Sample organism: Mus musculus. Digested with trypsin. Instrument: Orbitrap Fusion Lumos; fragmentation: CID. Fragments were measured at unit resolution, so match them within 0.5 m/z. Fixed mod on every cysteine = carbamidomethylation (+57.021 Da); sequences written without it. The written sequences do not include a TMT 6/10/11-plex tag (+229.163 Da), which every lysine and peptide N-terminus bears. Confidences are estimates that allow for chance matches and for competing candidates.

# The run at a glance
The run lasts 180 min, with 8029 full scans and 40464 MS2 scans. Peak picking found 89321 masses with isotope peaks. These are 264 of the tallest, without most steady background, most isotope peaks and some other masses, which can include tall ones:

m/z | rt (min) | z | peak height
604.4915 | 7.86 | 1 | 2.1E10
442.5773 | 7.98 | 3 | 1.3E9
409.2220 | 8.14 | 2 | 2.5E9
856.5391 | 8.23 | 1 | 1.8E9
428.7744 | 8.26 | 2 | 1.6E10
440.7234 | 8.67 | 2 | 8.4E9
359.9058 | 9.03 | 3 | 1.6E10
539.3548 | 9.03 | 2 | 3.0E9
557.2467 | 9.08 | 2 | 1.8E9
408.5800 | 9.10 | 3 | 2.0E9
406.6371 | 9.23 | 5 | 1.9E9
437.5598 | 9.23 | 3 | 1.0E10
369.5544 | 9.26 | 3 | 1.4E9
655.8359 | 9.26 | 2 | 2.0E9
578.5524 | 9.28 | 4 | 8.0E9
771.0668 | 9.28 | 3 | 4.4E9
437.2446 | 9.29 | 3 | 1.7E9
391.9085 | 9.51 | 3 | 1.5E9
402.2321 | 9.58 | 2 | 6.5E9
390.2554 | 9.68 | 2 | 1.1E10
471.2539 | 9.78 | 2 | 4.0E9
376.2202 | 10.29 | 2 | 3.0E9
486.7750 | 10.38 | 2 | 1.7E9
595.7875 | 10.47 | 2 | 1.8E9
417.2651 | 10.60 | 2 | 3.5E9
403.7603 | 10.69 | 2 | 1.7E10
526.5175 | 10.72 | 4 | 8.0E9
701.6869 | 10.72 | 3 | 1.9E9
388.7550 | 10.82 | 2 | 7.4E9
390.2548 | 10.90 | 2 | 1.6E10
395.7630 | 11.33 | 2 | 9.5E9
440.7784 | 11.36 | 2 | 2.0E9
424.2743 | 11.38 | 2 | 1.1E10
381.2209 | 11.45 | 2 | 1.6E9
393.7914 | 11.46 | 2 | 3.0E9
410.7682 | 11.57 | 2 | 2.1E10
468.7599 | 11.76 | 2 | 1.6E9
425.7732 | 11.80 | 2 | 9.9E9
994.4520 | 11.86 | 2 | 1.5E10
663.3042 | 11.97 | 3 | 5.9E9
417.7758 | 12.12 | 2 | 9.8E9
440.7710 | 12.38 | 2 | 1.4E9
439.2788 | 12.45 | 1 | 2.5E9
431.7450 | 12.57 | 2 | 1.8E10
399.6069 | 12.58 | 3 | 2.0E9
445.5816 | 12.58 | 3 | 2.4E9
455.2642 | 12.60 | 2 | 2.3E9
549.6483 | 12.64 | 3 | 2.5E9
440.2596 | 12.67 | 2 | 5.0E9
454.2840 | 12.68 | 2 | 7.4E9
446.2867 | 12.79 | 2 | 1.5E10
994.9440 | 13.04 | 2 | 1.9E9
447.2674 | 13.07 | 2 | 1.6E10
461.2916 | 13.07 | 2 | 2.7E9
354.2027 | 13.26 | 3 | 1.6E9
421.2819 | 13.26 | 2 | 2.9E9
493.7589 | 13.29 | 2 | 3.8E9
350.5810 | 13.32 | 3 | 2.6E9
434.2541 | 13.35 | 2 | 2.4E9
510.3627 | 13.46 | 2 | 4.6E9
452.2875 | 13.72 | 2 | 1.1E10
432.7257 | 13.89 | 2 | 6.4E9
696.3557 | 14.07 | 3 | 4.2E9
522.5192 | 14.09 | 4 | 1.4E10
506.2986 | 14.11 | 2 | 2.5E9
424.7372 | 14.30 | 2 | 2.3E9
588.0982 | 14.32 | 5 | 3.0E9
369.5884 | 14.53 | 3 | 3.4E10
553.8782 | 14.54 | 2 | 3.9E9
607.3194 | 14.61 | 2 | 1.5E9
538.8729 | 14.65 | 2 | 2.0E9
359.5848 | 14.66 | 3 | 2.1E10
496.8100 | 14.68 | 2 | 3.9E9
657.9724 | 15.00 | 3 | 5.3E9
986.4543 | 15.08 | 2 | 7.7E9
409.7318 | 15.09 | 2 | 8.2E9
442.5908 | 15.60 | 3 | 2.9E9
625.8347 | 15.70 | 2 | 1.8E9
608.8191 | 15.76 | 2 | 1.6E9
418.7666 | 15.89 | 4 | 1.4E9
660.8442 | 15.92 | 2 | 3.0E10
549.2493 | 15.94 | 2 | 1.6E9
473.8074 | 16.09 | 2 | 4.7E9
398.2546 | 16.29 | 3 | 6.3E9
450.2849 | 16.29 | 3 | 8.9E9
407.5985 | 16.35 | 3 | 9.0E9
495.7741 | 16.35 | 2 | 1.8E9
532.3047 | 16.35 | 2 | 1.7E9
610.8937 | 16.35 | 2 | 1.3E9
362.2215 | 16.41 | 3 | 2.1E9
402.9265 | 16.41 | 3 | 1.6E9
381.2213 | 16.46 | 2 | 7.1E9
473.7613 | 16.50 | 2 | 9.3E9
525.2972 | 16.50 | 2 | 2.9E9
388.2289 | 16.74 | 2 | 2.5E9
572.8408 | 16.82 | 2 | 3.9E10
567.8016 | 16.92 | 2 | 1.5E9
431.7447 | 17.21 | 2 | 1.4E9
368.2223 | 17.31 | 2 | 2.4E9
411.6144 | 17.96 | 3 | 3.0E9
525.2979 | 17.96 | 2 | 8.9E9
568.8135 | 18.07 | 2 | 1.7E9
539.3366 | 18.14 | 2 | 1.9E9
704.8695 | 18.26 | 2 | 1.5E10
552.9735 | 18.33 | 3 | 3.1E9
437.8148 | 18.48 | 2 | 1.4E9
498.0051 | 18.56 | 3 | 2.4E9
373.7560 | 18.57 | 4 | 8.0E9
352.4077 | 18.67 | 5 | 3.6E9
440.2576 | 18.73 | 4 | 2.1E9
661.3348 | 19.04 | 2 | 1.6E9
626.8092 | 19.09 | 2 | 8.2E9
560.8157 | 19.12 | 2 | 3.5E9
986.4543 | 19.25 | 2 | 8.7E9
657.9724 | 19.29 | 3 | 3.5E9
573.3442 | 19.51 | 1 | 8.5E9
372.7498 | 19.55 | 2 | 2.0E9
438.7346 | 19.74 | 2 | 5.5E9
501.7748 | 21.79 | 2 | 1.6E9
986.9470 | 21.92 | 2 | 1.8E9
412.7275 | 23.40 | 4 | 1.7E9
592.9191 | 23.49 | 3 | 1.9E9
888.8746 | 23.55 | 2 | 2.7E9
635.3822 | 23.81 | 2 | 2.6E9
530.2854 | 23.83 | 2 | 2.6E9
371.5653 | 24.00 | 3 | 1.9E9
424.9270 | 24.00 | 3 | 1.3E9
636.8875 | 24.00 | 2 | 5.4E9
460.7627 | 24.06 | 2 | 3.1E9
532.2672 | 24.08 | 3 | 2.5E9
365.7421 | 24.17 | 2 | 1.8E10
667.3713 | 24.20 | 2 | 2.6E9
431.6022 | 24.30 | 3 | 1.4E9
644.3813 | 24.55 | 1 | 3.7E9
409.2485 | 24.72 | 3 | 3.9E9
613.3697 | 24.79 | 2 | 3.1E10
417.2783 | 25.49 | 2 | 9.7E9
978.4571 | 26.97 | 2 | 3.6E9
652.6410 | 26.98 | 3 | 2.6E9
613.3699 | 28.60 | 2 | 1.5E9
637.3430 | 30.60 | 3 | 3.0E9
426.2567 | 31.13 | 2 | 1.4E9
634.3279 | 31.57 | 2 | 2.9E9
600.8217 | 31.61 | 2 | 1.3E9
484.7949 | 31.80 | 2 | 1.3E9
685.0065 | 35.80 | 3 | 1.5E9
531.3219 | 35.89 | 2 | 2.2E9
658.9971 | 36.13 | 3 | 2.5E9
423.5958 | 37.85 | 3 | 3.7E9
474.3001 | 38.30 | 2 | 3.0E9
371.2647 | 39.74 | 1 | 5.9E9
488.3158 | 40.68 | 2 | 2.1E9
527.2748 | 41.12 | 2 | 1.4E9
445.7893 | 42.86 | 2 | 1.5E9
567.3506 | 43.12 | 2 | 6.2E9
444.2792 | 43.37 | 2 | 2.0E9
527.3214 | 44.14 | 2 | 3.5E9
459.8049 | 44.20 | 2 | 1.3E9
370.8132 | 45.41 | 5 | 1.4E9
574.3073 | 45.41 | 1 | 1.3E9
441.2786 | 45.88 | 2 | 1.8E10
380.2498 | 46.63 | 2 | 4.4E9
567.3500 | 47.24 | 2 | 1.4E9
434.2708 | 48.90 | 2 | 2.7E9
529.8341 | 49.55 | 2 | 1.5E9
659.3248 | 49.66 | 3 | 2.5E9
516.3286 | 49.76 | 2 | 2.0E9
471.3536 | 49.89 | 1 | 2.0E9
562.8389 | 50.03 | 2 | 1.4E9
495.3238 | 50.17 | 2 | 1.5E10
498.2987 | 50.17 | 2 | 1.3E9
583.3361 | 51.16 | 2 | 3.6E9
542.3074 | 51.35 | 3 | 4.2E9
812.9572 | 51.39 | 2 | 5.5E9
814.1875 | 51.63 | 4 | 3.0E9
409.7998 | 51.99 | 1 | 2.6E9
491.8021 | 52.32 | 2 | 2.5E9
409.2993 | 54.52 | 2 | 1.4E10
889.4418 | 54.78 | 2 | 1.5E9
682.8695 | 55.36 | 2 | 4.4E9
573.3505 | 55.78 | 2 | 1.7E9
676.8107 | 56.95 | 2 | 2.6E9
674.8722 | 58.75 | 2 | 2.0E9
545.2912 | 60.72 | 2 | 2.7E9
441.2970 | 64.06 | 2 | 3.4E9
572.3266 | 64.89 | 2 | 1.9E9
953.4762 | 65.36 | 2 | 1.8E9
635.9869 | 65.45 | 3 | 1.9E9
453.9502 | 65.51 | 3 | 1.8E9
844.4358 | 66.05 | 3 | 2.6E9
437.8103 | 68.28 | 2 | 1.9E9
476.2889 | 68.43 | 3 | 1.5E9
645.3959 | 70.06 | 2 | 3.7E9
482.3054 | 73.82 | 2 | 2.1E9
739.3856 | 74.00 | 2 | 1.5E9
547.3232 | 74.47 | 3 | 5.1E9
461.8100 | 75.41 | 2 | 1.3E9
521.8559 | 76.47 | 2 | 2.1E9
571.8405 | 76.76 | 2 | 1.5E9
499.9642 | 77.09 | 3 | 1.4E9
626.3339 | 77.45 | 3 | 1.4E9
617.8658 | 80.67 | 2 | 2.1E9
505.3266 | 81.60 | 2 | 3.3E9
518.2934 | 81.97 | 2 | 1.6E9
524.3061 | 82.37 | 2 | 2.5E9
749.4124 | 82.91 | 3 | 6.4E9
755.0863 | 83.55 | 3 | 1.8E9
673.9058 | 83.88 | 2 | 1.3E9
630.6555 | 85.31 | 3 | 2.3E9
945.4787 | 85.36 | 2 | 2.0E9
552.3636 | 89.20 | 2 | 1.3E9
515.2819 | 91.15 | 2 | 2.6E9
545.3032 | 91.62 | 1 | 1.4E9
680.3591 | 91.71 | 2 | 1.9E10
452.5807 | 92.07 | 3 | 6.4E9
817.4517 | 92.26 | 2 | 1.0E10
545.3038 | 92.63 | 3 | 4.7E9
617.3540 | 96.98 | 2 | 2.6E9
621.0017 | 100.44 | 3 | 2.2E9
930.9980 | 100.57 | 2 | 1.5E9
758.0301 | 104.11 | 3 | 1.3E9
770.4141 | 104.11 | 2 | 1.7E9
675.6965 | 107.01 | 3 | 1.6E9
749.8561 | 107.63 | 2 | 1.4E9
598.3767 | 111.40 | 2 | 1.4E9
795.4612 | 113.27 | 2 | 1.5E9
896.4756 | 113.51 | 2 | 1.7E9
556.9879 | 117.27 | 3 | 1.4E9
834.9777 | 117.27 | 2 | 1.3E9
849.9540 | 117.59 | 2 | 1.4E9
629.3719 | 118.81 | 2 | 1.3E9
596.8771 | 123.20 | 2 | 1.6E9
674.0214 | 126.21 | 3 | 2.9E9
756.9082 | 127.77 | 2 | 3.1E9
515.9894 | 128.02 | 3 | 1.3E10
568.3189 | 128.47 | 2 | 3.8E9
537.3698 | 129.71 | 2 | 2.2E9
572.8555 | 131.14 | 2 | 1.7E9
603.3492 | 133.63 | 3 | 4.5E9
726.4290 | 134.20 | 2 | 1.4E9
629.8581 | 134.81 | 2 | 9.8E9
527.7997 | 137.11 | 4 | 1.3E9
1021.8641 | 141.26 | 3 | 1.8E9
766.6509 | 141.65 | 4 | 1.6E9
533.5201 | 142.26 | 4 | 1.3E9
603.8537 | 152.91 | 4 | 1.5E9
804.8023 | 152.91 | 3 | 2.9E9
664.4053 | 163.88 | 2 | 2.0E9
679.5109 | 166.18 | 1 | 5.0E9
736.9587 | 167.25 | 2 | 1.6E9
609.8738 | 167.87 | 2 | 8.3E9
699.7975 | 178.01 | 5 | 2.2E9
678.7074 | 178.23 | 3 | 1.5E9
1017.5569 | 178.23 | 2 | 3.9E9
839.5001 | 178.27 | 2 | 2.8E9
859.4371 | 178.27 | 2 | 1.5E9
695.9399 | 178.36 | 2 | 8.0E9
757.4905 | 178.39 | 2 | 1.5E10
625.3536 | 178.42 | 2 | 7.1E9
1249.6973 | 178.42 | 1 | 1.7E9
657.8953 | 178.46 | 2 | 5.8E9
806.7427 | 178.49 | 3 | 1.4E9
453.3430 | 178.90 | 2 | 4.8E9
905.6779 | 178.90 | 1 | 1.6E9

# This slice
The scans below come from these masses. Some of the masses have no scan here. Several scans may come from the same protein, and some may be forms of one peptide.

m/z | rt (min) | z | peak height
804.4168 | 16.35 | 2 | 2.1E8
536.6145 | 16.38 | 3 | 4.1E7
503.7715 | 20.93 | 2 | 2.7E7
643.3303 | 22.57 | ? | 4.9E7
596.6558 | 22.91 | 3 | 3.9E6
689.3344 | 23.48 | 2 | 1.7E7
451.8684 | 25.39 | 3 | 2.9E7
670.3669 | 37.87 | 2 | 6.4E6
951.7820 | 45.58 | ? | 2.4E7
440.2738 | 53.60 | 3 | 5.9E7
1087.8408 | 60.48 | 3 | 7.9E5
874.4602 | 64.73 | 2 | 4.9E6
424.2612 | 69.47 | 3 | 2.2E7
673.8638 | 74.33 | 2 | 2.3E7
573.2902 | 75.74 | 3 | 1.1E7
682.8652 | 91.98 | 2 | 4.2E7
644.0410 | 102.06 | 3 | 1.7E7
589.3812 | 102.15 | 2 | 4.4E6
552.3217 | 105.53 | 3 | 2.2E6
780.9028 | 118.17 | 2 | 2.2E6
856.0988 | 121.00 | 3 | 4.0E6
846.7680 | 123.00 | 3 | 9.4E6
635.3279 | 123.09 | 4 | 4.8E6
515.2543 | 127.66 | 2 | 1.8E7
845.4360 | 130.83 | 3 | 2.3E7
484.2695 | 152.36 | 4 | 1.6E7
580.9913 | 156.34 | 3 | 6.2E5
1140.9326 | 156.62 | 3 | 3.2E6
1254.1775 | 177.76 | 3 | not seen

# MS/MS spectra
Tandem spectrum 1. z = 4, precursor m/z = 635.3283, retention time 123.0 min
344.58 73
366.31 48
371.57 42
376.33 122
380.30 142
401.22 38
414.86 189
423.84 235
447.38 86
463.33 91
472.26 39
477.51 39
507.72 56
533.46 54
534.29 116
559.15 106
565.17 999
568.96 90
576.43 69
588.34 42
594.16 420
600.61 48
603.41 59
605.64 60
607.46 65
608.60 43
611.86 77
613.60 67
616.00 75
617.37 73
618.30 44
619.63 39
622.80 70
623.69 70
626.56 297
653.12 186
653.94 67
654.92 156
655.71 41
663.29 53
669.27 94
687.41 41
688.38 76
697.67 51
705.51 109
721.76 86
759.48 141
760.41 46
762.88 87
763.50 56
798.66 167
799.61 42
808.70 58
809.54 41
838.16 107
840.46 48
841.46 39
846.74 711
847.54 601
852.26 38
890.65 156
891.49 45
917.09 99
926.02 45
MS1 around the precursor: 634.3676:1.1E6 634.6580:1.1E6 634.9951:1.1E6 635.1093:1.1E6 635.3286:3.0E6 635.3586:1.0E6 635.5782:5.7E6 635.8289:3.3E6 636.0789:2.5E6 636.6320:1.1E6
Explained peaks:
y7	687.41
y11^2	568.96
y12^2 +D	626.56
y13^2 +G	654.92
y14^2 +T	705.51
y15^2 +D	762.88
y16^2 +A	798.66
y17^3 +P	565.17
y18^2 +S	890.65
y18^3	594.16
b2 +W[+3.9949]N	534.29
b4 +PG	688.38
b5 +A	759.48
y17-18^2	838.16
a3	603.41
y21^3 or y7-18	669.27
b6 or y17^2	846.74
b5 iso1	760.41
Proposed peptide: W[+3.9949]NPGASPADTGDVNVHSGIIAAR
Match probability: 85%
Not ruled out: none found

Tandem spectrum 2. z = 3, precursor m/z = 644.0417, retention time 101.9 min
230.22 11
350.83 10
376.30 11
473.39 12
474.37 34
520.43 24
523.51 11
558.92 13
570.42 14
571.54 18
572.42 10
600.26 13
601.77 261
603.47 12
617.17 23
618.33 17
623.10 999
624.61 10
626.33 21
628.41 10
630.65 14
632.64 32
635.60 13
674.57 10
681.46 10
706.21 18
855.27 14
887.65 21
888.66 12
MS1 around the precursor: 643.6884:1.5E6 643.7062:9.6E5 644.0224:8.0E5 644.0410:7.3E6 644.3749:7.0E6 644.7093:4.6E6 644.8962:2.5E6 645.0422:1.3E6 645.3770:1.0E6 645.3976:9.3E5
Explained peaks:
y3 +SGK	520.43
b7^2	632.64
b7-18^2	623.10
Proposed peptide: LKPTM[+15.9949]AFM[+15.9949]SGK
Match probability: 35%
Not ruled out: none found

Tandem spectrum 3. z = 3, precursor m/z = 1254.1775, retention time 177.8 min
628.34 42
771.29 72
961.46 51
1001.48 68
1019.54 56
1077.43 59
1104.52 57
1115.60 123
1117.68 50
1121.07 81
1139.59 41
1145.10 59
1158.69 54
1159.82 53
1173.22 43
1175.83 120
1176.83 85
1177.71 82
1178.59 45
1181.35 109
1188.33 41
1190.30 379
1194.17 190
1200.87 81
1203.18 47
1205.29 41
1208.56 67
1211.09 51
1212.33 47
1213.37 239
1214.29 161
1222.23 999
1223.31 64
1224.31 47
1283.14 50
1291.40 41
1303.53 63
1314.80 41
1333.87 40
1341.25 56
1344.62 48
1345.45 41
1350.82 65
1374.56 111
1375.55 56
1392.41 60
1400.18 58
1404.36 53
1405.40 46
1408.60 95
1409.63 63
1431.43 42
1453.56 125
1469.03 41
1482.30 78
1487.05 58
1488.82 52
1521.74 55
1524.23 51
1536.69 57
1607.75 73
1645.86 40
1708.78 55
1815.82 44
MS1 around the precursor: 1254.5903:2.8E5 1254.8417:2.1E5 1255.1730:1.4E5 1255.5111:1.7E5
Explained peaks:
y6	771.29
y8 +TE	1001.48
y9 +N	1115.60
y11 +CV	1374.56
y12 +F	1521.74
y18^2	1077.43
b6	961.46
b10	1408.60
b11 +Q	1536.69
b12 +A	1607.75
b13 +T	1708.78
b19^2	1194.17
b25^2	1524.23
y11 iso1	1375.55
b10 iso1	1409.63
Proposed peptide: CVDIDECGTEQATCGADQFCVNTEGSYECR
Match probability: 90%
Not ruled out: none found

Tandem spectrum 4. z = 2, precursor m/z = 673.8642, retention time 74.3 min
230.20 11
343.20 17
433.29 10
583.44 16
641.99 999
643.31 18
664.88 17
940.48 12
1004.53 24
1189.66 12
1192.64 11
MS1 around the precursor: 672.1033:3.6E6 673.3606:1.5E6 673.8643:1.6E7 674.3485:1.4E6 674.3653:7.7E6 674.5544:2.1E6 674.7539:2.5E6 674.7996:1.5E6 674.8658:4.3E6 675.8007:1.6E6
Explained peaks:
y2 +GK	433.29
y6	1004.53
b1 +I	343.20
Proposed peptide: ITCYM[+15.9949]GK
Match probability: 90%
Not ruled out: none found

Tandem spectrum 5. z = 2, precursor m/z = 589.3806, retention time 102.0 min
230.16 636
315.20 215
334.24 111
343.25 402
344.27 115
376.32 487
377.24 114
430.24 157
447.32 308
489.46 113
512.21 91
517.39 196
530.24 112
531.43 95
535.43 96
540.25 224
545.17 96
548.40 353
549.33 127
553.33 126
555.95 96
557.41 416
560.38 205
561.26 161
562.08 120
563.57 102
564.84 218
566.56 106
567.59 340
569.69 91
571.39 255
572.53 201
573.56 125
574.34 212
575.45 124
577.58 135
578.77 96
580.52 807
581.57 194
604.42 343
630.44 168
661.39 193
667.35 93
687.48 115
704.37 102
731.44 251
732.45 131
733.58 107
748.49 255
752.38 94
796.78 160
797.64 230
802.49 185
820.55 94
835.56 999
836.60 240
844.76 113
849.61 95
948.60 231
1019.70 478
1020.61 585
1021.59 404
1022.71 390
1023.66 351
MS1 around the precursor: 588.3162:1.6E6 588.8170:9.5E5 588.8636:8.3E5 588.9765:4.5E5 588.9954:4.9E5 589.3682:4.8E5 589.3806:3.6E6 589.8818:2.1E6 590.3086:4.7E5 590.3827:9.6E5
Explained peaks:
y1 +K	376.32
y2 +A	447.32
y3 +T	548.40
y4 +L	661.39
y5 +S	748.49
y6 +S	835.56
b1 +I	343.25
b2 +S	430.24
b3 +S	517.39
b4 +L	630.44
b5 +T	731.44
b6 +A	802.49
a1	315.20
parent-18^2	580.52
y1 iso1	377.24
y3 iso1	549.33
b5 iso1	732.45
y6 iso1	836.60
Proposed peptide: ISSLTAK
Match probability: 90%
Not ruled out: none found

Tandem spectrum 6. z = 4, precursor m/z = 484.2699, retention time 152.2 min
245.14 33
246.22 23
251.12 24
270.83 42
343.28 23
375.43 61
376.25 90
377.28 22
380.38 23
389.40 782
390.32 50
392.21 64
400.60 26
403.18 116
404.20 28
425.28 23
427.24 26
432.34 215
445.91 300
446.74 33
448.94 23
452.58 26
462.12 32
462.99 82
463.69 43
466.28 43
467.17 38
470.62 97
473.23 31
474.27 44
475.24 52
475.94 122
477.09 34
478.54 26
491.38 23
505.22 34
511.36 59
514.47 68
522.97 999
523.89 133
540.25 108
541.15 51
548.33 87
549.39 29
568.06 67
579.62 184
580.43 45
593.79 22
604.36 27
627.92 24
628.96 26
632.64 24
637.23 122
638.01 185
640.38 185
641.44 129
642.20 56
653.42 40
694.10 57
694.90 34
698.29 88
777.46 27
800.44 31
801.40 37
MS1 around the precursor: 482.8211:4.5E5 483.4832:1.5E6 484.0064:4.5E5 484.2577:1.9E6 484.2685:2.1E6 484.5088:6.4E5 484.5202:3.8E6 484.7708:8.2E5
Explained peaks:
y3 +NNR	403.18
y4 +H	540.25
y5 +L	653.42
y6 +F	800.44
y8^2 +PF	522.97
y9^2 +I	579.62
y10^3 +H	432.34
b1 +L	343.28
b3 +PA	511.36
b4 +E	640.38
b5 +H	777.46
b5^2	389.40
b6^2 +I	445.91
b10^2	698.29
y3 iso1	404.20
y4 iso1	541.15
Proposed peptide: LPAEHIPFFLHNNR
Match probability: 99%
Not ruled out: none found

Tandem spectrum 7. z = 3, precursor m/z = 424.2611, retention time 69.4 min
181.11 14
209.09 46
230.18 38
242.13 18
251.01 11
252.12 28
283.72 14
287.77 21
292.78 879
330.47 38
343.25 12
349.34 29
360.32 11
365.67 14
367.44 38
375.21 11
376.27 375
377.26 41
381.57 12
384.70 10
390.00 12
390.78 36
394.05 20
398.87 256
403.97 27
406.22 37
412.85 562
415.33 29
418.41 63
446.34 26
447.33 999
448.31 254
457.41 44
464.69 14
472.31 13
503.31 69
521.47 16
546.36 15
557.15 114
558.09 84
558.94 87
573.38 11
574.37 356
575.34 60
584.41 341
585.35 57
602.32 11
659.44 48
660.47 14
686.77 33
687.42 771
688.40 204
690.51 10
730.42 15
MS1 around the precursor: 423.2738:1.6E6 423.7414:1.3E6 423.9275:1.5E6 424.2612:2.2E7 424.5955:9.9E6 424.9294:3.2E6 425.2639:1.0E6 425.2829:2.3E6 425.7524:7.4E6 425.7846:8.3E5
Explained peaks:
y1 +K	376.27
y2 +A	447.33
y3 +H	584.41
y3^2	292.78
y4^2 +I	349.34
b2 +LC	503.31
b3 +A	574.37
b4 +I	687.42
b5^2 +H	412.85
y1 iso1	377.26
b3 iso1	575.34
y3 iso1	585.35
b4 iso1	688.40
Proposed peptide: LCAIHAK
Match probability: 99%
Not ruled out: none found

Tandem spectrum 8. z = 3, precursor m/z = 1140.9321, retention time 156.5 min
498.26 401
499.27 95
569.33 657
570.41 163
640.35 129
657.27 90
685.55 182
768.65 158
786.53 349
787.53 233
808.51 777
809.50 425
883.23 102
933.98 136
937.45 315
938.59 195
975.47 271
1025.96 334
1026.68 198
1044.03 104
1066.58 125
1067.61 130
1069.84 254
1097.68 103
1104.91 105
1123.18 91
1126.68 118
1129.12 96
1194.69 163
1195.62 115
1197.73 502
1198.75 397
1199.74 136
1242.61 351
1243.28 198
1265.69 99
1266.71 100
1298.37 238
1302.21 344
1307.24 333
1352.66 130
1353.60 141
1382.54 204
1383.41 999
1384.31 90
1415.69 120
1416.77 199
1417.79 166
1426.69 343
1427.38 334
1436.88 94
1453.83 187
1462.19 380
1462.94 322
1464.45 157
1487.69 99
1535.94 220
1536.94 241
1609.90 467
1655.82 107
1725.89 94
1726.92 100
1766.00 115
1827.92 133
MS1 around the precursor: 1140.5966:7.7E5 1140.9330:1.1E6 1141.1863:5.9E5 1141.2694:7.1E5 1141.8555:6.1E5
Explained peaks:
y4	498.26
y5 +A	569.33
y6 +A	640.35
y8 +PA	808.51
y9 +E	937.45
y10 +E	1066.58
y11 +Q	1194.69
y12 +A	1265.69
y13 +S	1352.66
y14 +T	1453.83
y16 +TT	1655.82
b5	685.55
b6 +T	786.53
b10	1126.68
b11 +A	1197.73
b14 +PAA	1436.88
b15 +V	1535.94
b18^2 +SAA	883.23
b25^2	1242.61
b29^2	1426.69
b30^2 +A	1462.19
b15^2 or b6-18	768.65
y19-18^2 or b19^2	933.98
y4 iso1	499.27
y5 iso1	570.41
y8 iso1	809.50
y9 iso1	938.59
y11 iso1	1195.62
b11 iso1	1198.75
b15 iso1	1536.94
Proposed peptide: AVTIATPATAAPAAVSAATTTSAQEEPAAAPEPR at M+1
Match probability: 40%
Not ruled out: none found

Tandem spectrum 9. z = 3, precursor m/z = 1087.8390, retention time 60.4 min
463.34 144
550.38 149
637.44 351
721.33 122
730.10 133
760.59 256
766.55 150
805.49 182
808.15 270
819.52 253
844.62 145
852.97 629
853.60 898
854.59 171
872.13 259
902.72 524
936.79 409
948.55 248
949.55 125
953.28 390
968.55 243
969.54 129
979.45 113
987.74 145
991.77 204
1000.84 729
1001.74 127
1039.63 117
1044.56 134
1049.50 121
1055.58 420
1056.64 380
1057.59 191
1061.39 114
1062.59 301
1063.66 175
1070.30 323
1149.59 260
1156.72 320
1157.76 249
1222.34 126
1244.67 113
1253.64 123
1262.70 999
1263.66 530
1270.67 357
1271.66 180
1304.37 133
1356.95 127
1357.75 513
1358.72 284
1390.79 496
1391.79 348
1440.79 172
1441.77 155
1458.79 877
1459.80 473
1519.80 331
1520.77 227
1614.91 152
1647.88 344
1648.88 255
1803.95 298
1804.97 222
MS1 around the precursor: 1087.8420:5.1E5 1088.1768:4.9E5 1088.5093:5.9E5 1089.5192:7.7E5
Explained peaks:
y2 +SK	463.34
y3 +S	550.38
y4 +S	637.44
y5 +E	766.55
y6 +S	853.60
y7 +D	968.55
y8 +S	1055.58
y9 +T	1156.72
y10 +N	1270.67
y11 +S	1357.75
y12 +T	1458.79
y12^2	730.10
y14 +GV	1614.91
y14^2	808.15
y15^2 +Q	872.13
y16^2 +E	936.79
y17^2 +Q	1000.84
y21^2	1222.34
b5	819.52
b6 +E	948.55
b7 +N	1062.59
b8 +S	1149.59
b9 +I	1262.70
b10 +Q	1390.79
b11 +E	1519.80
b11^2	760.59
b12 +Q	1647.88
b13^2 +G	852.97
b14 +V	1803.95
b14^2	902.72
b15^2 +T	953.28
b23^2	1356.95
y10-17	1253.64
y12-18	1440.79
y17-18^2	991.77
b9-18	1244.67
b16-18^2	987.74
b22-18^2	1304.37
b7-18 or b17-18^2	1044.56
y6 iso1	854.59
b6 iso1	949.55
y7 iso1	969.54
b7 iso1	1063.66
b9 iso1	1263.66
y10 iso1	1271.66
y11 iso1	1358.72
b10 iso1	1391.79
y12 iso1	1459.80
b11 iso1	1520.77
b12 iso1	1648.88
b14 iso1	1804.97
Proposed peptide: ENM[+15.9949]AQENSIQEQGVTSNTSDSESSSK
Match probability: 99%
Not ruled out: none found

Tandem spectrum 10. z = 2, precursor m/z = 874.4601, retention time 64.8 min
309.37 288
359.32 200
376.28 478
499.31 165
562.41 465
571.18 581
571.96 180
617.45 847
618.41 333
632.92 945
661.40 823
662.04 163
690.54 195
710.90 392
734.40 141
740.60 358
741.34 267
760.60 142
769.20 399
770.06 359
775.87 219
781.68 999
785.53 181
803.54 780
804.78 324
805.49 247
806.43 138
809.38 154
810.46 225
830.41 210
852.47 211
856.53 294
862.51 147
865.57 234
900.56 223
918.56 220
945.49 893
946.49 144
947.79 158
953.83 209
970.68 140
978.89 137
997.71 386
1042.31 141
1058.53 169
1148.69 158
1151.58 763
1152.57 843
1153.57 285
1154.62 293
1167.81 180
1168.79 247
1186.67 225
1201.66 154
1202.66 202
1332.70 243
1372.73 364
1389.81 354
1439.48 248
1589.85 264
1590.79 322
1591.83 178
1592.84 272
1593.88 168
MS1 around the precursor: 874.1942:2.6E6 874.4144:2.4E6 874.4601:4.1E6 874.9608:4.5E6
Explained peaks:
y1 +K	376.28
y3 +GE	562.41
y4 +Q	690.54
y5 +I	803.54
y6 +D	918.56
y8 +TE	1148.69
y10 +PS	1332.70
y11 +G	1389.81
b6	830.41
b7 +D	945.49
b8 +I	1058.53
b9 +Q	1186.67
b11 +GE	1372.73
y5-18	785.53
y6-18	900.56
b1 or y1-17	359.32
parent-18^2	865.57
b7 iso1	946.49
Proposed peptide: EGPSTEDIQGEK
Match probability: 99%
Not ruled out: none found

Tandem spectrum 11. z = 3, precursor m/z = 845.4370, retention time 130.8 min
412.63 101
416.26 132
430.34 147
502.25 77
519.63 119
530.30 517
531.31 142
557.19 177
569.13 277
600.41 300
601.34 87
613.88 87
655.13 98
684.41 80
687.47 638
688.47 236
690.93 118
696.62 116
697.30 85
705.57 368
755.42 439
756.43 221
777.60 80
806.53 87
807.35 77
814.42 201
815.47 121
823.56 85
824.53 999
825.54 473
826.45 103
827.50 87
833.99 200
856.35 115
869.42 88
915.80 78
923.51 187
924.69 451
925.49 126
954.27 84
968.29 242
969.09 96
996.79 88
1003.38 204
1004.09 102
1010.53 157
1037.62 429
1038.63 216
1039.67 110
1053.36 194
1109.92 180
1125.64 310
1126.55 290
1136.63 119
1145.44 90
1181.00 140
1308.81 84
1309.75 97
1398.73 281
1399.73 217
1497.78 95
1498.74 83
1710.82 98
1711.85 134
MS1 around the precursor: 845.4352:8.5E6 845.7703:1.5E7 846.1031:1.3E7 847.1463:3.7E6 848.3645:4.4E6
Relative to scan 1, this peptide measures about 3.99 Da lighter. Shared peaks include scan 1's y7, y11^2, y13^2 and y14^2. Moved by the same mass: scan 1's b2 to 530.30, b4 to 684.41, b5 to 755.42.
Explained peaks:
y4	430.34
y6 +GI	600.41
y7 +S	687.47
y8 +H	824.53
y9 +V	923.51
y10 +N	1037.62
y11^2 +V	569.13
y13 +GD	1308.81
y13^2	655.13
y14^2 +T	705.57
y21^2	1003.38
b1 +W	416.26
b2 +N	530.30
b4 +PG	684.41
b5 +A	755.42
b8 +SPA	1010.53
b9 +D	1125.64
b10^2 +T	613.88
b12 +GD	1398.73
b13 +V	1497.78
b15 +NV	1710.82
b16^2 +H	924.69
b17^2 +S	968.29
b18^2 +G	996.79
b19^2 +I	1053.36
b20^2 +I	1109.92
b21^2 +A	1145.44
b22^2 +A	1181.00
b12-18^2	690.93
a2	502.25
b14^2 or y8-18	806.53
b2 iso1	531.31
y6 iso1	601.34
y7 iso1	688.47
b5 iso1	756.43
y8 iso1	825.54
y10 iso1	1038.63
b12 iso1	1399.73
b13 iso1	1498.74
Proposed peptide: WNPGASPADTGDVNVHSGIIAAR
Match probability: 99%
Not ruled out: none found

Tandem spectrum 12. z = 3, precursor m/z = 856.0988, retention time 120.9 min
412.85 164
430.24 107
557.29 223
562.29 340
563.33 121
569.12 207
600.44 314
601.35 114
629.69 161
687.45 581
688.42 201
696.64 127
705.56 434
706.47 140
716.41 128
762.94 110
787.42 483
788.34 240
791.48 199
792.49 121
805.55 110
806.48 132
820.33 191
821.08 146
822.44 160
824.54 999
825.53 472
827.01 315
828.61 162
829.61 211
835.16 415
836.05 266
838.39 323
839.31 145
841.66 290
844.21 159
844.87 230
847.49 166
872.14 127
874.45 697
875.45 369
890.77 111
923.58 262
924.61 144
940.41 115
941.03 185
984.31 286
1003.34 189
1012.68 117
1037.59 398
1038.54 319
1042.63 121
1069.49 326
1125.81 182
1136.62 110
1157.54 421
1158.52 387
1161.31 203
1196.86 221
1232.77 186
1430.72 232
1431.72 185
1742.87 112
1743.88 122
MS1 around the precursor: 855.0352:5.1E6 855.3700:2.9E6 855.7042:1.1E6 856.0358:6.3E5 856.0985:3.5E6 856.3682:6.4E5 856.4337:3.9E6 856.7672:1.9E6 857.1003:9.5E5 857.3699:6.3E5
Relative to scan 11, the neutral mass is about 31.99 Da heavier. Shared peaks include scan 11's y6, y7, y8, y9, y10, y11^2, y14^2 and y21^2. Moved by the same mass: that scan's b2 to 562.29, b4 to 716.41, b5 to 787.42, b8 to 1042.63, b9 to 1157.54.
Explained peaks:
y4	430.24
y6 +GI	600.44
y7 +S	687.45
y8 +H	824.54
y8^2	412.85
y9 +V	923.58
y10 +N	1037.59
y11 +V	1136.62
y11^2	569.12
y14^2 +TGD	705.56
y15^2 +D	762.94
y18^2 +SPA	890.77
y21^2 +PGA	1003.34
b2 +W[+31.9898]N	562.29
b4 +PG	716.41
b5 +A	787.42
b6 +S	874.45
b8 +PA	1042.63
b9 +D	1157.54
b12 +TGD	1430.72
b14^2 +VN	822.44
b15 +V	1742.87
b15^2	872.14
b16^2 +H	940.41
b17^2 +S	984.31
b18^2 +G	1012.68
b19^2 +I	1069.49
b20^2 +I	1125.81
b21^2 +A	1161.31
b22^2 +A	1196.86
y8-18	806.48
y14-18^2	696.64
b2 iso1	563.33
y6 iso1	601.35
b5 iso1	788.34
y8 iso1	825.53
b6 iso1	875.45
y9 iso1	924.61
y10 iso1	1038.54
b9 iso1	1158.52
b12 iso1	1431.72
b15 iso1	1743.88
Proposed peptide: W[+31.9898]NPGASPADTGDVNVHSGIIAAR
Match probability: 85%
Not ruled out: none found

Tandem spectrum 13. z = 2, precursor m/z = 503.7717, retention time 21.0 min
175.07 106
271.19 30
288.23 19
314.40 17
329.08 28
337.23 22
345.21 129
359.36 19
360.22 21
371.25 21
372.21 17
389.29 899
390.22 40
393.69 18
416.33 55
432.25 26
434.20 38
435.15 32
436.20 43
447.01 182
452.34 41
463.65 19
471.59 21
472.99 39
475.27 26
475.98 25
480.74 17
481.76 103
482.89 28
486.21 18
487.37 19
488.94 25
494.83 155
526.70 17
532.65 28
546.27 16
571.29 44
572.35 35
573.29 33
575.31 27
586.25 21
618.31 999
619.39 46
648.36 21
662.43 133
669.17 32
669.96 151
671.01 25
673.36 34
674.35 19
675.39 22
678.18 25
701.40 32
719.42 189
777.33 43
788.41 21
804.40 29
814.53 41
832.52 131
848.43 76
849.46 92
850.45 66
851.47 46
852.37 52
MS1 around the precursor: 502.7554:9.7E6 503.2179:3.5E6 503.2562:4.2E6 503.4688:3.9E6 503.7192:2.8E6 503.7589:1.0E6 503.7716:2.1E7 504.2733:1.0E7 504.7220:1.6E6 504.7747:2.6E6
Explained peaks:
y1 +R	175.07
y2 +L	288.23
y3 +T	389.29
y5 +AD	575.31
y6 +S	662.43
b1 +D	345.21
b2 +S	432.25
b4 +AD	618.31
b5 +T	719.42
b6 +L	832.52
y2-17	271.19
y3-18	371.25
b5-18	701.40
b6-18	814.53
a3	475.27
parent-18^2	494.83
y3 iso1	390.22
b4 iso1	619.39
Proposed peptide: DSADTLR
Match probability: 65%
Not ruled out: none found

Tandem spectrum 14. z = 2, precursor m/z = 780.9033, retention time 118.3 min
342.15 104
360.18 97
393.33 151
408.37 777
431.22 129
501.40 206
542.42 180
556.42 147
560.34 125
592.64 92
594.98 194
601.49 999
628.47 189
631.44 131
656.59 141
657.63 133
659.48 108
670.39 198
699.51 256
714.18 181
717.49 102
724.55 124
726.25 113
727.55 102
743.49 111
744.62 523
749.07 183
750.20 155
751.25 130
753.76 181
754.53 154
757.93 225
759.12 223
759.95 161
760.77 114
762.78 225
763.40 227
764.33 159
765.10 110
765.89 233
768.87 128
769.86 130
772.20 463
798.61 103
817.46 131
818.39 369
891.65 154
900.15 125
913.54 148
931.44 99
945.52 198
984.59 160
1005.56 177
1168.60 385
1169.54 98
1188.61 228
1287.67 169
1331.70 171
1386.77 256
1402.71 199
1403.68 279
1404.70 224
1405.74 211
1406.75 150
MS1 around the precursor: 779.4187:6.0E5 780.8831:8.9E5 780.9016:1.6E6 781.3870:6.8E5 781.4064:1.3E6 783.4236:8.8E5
Explained peaks:
y6	744.62
y7 +F	891.65
y8 +N	1005.56
y9 +Y	1168.60
b1 +Y	393.33
b2 +Y	556.42
b3 +N	670.39
b4 +F	817.46
b5 +Q	945.52
b7 +NE	1188.61
b8 +V	1287.67
b9 +V	1386.77
parent-18^2	772.20
y9 iso1	1169.54
Proposed peptide: YYNFQNEVVR
Match probability: 99%
Not ruled out: none found

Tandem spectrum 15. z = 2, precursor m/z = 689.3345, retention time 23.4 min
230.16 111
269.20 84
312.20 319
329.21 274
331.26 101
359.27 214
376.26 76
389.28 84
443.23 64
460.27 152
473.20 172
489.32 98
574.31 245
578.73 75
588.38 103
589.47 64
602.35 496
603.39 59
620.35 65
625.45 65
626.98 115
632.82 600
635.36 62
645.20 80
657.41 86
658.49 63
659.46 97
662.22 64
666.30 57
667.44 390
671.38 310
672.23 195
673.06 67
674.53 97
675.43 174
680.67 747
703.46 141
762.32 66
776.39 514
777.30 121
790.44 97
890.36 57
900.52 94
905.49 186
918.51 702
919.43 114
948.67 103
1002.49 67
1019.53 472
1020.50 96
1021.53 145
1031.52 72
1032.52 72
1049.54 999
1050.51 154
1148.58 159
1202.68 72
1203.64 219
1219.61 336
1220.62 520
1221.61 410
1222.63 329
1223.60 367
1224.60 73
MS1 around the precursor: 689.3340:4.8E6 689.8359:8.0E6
Explained peaks:
y3 +PGR	329.21
y4 +M	460.27
y5 +Q	588.38
y7 +TS	776.39
y8 +E	905.49
y9 +N	1019.53
b1 +E	359.27
b2 +N	473.20
b3 +E	602.35
b4 +T	703.46
b5 +S	790.44
b6 +Q	918.51
b7 +M	1049.54
b9 +PG	1203.64
y3-17	312.20
y4-17	443.23
y6-18	657.41
y9-17	1002.49
b6-18	900.52
b7-18	1031.52
b7-17	1032.52
a1	331.26
a3	574.31
a7	1021.53
y6 or a4	675.43
parent-18^2	680.67
b3 iso1	603.39
y7 iso1	777.30
b6 iso1	919.43
y9 iso1	1020.50
b7 iso1	1050.51
Proposed peptide: ENETSQMPGR
Match probability: 99%
Not ruled out: none found

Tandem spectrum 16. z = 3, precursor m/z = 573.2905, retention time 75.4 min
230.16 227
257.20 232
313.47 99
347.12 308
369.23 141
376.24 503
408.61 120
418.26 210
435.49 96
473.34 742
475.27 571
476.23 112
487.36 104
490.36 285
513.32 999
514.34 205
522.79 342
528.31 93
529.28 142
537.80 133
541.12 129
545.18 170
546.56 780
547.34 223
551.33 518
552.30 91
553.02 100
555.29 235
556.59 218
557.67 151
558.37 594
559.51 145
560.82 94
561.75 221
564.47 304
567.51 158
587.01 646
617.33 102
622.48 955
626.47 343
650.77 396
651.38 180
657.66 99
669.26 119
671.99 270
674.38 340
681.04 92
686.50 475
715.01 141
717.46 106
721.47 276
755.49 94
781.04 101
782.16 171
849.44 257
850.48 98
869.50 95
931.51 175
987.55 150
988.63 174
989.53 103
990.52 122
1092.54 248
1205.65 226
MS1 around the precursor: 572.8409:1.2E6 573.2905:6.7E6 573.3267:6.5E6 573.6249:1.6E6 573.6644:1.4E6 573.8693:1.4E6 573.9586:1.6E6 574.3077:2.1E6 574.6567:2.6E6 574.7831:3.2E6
Explained peaks:
y3 +GDR	347.12
y4 +A	418.26
y5 +G	475.27
y6 +A	546.56
y7 +A	617.33
y8 +G	674.38
b5	717.46
b7 +VD	931.51
b8^2 +L	522.79
b9^2 +G	551.33
b10^2 +A	587.01
b11^2 +A	622.48
b12^2 +G	650.77
b13^2 +A	686.50
b14^2 +G	715.01
y6-17	529.28
parent-18^3	567.51
y5 iso1	476.23
Proposed peptide: ETGEAVDLGAAGAGDR
Match probability: 99%
Not ruled out: none found

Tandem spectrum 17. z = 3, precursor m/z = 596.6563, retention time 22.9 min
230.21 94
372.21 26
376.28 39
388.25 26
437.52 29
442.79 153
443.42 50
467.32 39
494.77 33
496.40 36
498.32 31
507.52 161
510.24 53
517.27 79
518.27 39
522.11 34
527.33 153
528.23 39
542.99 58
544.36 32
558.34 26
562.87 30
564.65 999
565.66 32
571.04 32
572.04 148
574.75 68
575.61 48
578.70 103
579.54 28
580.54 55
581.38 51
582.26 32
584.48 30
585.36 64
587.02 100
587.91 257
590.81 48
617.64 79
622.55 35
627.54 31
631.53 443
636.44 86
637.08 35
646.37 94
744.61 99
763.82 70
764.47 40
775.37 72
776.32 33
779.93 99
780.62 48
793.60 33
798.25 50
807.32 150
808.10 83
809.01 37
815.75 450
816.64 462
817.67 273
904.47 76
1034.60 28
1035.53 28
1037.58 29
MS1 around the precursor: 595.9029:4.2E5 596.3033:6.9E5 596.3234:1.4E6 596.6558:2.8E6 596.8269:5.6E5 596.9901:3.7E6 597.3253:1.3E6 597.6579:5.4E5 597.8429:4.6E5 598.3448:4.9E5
Explained peaks:
y5	527.33
y6^2 +K	442.79
y7^2 +E	507.52
y8^2 +E	572.04
y9^2 +E	636.44
y11^2 +SE	744.61
b2 +AS	388.25
b3 +E	517.27
b4 +E	646.37
b5 +E	775.37
b6 +E	904.47
b7^2 +K	631.53
b11^2	807.32
y5 iso1	528.23
b5 iso1	776.32
Proposed peptide: ASEEEEKPPASR
Match probability: 99%
Not ruled out: none found

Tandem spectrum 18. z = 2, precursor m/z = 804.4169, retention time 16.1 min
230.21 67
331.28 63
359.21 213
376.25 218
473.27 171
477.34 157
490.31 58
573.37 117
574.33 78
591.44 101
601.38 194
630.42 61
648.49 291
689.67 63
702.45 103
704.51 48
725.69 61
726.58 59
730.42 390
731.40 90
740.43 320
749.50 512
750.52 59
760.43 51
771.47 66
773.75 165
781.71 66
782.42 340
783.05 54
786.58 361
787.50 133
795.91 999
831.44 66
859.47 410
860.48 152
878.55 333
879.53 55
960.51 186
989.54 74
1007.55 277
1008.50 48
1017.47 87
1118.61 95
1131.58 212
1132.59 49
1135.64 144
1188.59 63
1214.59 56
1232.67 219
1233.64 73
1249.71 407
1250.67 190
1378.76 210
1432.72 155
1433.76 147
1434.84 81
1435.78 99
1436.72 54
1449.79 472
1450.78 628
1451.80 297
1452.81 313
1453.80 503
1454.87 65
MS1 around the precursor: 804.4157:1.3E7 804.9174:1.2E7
Explained peaks:
y1 +K	376.25
y2 +T	477.34
y3 +N	591.44
y4 +G	648.49
y5 +T	749.50
y6 +E	878.55
y7 +E	1007.55
y8 +Q	1135.64
y9 +N	1249.71
b1 +E	359.21
b2 +N	473.27
b3 +Q	601.38
b4 +E	730.42
b5 +E	859.47
b6 +T	960.51
b7 +G	1017.47
b8 +N	1131.58
b9 +T	1232.67
y4-18	630.42
y8-17	1118.61
b9-18	1214.59
a1	331.28
a4	702.45
a5	831.44
a3 or y3-18	573.37
b4 iso1	731.40
y5 iso1	750.52
b5 iso1	860.48
y6 iso1	879.53
y7 iso1	1008.50
b8 iso1	1132.59
b9 iso1	1233.64
y9 iso1	1250.67
Proposed peptide: ENQEETGNTK
Match probability: 99%
Not ruled out: none found

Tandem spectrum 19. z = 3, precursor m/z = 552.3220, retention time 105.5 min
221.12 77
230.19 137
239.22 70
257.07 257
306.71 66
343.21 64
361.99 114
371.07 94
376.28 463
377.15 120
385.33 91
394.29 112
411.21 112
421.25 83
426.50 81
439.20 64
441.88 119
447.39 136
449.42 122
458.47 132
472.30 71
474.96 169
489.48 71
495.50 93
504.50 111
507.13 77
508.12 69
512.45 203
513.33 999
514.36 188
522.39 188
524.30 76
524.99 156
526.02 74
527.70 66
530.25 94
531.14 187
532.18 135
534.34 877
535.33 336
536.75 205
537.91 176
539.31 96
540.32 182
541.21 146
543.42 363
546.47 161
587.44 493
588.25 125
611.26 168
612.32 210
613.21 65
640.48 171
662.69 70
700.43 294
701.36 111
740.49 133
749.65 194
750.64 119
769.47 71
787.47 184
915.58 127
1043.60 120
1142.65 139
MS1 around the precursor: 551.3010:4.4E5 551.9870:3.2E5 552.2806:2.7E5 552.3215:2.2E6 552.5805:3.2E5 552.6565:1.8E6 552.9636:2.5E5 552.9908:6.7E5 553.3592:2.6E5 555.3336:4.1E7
Explained peaks:
y1 +K	376.28
y2 +H	513.33
y3 +V	612.32
y3^2	306.71
y4 +Q	740.49
y7^2 +LSQ	534.34
b1 +I	343.21
b2 +E	472.30
b3 +D	587.44
b4 +L	700.43
b5 +S	787.47
b5^2	394.29
b6 +Q	915.58
b6^2	458.47
b7 +Q	1043.60
b7^2	522.39
b8 +V	1142.65
b9^2 +H	640.48
b5-18	769.47
b5-18^2	385.33
b6-18^2	449.42
parent-18^3	546.47
y1 iso1	377.15
y2 iso1	514.36
b3 iso1	588.25
y3 iso1	613.21
b4 iso1	701.36
Proposed peptide: IEDLSQQVHK
Match probability: 99%
Not ruled out: none found

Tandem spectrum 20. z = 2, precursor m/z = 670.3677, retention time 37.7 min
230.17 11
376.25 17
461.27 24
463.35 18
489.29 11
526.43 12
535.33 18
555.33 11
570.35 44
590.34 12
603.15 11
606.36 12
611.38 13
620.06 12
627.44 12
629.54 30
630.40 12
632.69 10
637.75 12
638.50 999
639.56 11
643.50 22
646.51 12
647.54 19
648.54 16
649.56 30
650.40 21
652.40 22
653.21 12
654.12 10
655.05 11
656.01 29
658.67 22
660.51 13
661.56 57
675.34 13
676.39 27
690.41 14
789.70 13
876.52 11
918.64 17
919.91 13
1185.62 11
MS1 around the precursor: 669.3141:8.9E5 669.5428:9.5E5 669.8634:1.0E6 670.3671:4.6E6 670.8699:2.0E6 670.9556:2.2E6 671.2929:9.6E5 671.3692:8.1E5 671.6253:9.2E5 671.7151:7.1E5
Explained peaks:
parent-18^2	661.56
Proposed peptide: SM[+15.9949]GENLSK
Match probability: 90%
Not ruled out: none found

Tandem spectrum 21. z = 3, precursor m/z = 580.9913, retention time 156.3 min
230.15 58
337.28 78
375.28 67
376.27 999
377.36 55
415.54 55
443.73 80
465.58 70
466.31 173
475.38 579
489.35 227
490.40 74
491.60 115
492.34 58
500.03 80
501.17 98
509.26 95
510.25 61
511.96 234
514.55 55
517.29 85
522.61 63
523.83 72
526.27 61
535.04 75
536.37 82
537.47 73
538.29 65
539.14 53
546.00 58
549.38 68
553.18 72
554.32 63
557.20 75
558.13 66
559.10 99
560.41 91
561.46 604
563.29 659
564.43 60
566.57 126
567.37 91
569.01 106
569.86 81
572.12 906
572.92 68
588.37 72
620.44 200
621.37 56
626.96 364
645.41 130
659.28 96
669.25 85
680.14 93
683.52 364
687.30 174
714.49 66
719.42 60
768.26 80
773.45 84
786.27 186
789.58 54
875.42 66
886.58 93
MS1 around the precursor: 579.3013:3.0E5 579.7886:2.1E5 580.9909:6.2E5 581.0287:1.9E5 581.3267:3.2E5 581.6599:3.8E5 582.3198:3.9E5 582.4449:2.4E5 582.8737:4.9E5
Explained peaks: none made
Proposed peptide: not identified

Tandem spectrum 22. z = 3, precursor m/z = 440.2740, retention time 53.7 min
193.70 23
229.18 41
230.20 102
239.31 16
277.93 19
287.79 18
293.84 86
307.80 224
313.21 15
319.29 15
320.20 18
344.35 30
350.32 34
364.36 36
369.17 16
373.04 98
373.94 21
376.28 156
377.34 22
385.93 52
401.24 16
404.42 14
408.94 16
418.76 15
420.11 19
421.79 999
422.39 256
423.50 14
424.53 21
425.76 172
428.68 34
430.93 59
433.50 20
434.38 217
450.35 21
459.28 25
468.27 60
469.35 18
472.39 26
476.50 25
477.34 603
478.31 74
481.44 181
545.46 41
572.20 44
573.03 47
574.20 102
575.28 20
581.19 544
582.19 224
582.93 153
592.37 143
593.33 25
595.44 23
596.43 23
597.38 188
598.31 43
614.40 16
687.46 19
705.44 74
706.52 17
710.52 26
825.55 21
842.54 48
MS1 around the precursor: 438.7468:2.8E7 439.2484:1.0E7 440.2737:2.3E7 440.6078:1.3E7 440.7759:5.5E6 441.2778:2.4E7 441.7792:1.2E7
Explained peaks:
y1 +K	376.28
y2 +T	477.34
y3 +D	592.37
y4 +I	705.44
b3^2 +DLR	307.80
b4^2 +I	364.36
b5 +D	842.54
b5^2	421.79
b6^2 +T	472.39
y2-18	459.28
b3-17	597.38
parent-18^3	434.38
y1 iso1	377.34
y2 iso1	478.31
y3 iso1	593.33
b3-17 iso1	598.31
y4 iso1	706.52
Proposed peptide: DLRIDTK
Match probability: 99%
Not ruled out: none found

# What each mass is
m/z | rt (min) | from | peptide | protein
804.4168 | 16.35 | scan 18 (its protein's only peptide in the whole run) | ENQEETGNTK | Ermn (rests on one peptide)
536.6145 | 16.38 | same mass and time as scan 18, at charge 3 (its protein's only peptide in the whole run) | ENQEETGNTK | Ermn (rests on one peptide)
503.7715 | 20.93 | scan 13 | DSADTLR (uncertain) | -
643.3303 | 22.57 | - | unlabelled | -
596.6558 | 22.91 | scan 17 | ASEEEEKPPASR | Nacad
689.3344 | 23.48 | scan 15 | ENETSQMPGR | Erich5
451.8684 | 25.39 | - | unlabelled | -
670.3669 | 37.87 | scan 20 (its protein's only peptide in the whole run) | SM[+15.9949]GENLSK | Zhx2 (rests on one peptide)
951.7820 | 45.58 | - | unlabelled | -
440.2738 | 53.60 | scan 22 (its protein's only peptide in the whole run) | DLRIDTK | Mtrf1l (rests on one peptide)
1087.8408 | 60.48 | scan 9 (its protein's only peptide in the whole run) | ENM[+15.9949]AQENSIQEQGVTSNTSDSESSSK | Dlg3 (rests on one peptide)
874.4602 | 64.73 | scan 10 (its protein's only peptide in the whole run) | EGPSTEDIQGEK | Dennd4a (rests on one peptide)
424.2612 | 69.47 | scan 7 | LCAIHAK | H3-3a (or a close relative)
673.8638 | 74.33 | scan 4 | ITCYM[+15.9949]GK | Cfh
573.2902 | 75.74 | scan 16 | ETGEAVDLGAAGAGDR | Erich5
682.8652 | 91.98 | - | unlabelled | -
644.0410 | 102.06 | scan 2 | LKPTM[+15.9949]AFM[+15.9949]SGK (only a guess) | Hsdl2, if the peptide is right
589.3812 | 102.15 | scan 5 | ISSLTAK | Dmxl2
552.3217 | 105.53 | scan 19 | IEDLSQQVHK | Nacad
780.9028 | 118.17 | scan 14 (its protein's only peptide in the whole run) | YYNFQNEVVR | Oasl2 (rests on one peptide)
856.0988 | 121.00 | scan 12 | W[+31.9898]NPGASPADTGDVNVHSGIIAAR | Agl
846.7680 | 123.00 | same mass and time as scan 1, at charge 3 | W[+3.9949]NPGASPADTGDVNVHSGIIAAR | Agl
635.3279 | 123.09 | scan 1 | W[+3.9949]NPGASPADTGDVNVHSGIIAAR | Agl
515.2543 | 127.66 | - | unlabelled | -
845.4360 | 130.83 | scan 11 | WNPGASPADTGDVNVHSGIIAAR | Agl
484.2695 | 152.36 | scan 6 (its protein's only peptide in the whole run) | LPAEHIPFFLHNNR | Eogt (rests on one peptide)
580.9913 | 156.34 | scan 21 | unlabelled | -
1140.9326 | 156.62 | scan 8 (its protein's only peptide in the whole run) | AVTIATPATAAPAAVSAATTTSAQEEPAAAPEPR at M+1 (only a guess) | Srrm1, if the peptide is right (rests on one peptide)
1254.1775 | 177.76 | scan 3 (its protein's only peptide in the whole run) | CVDIDECGTEQATCGADQFCVNTEGSYECR | Creld1 (rests on one peptide)

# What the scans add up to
- Scans 15 and 16: 2 peptides of Glutamate-rich protein 5 (Erich5, Q8K0S2). These scans cover residues 248-257 and 345-360 of its 362 residues.
- Scans 17 and 19: 2 peptides of NAC-alpha domain-containing protein 1 (Nacad, Q5SWP3). These scans cover residues 1173-1184 and 1412-1421 of its 1504 residues.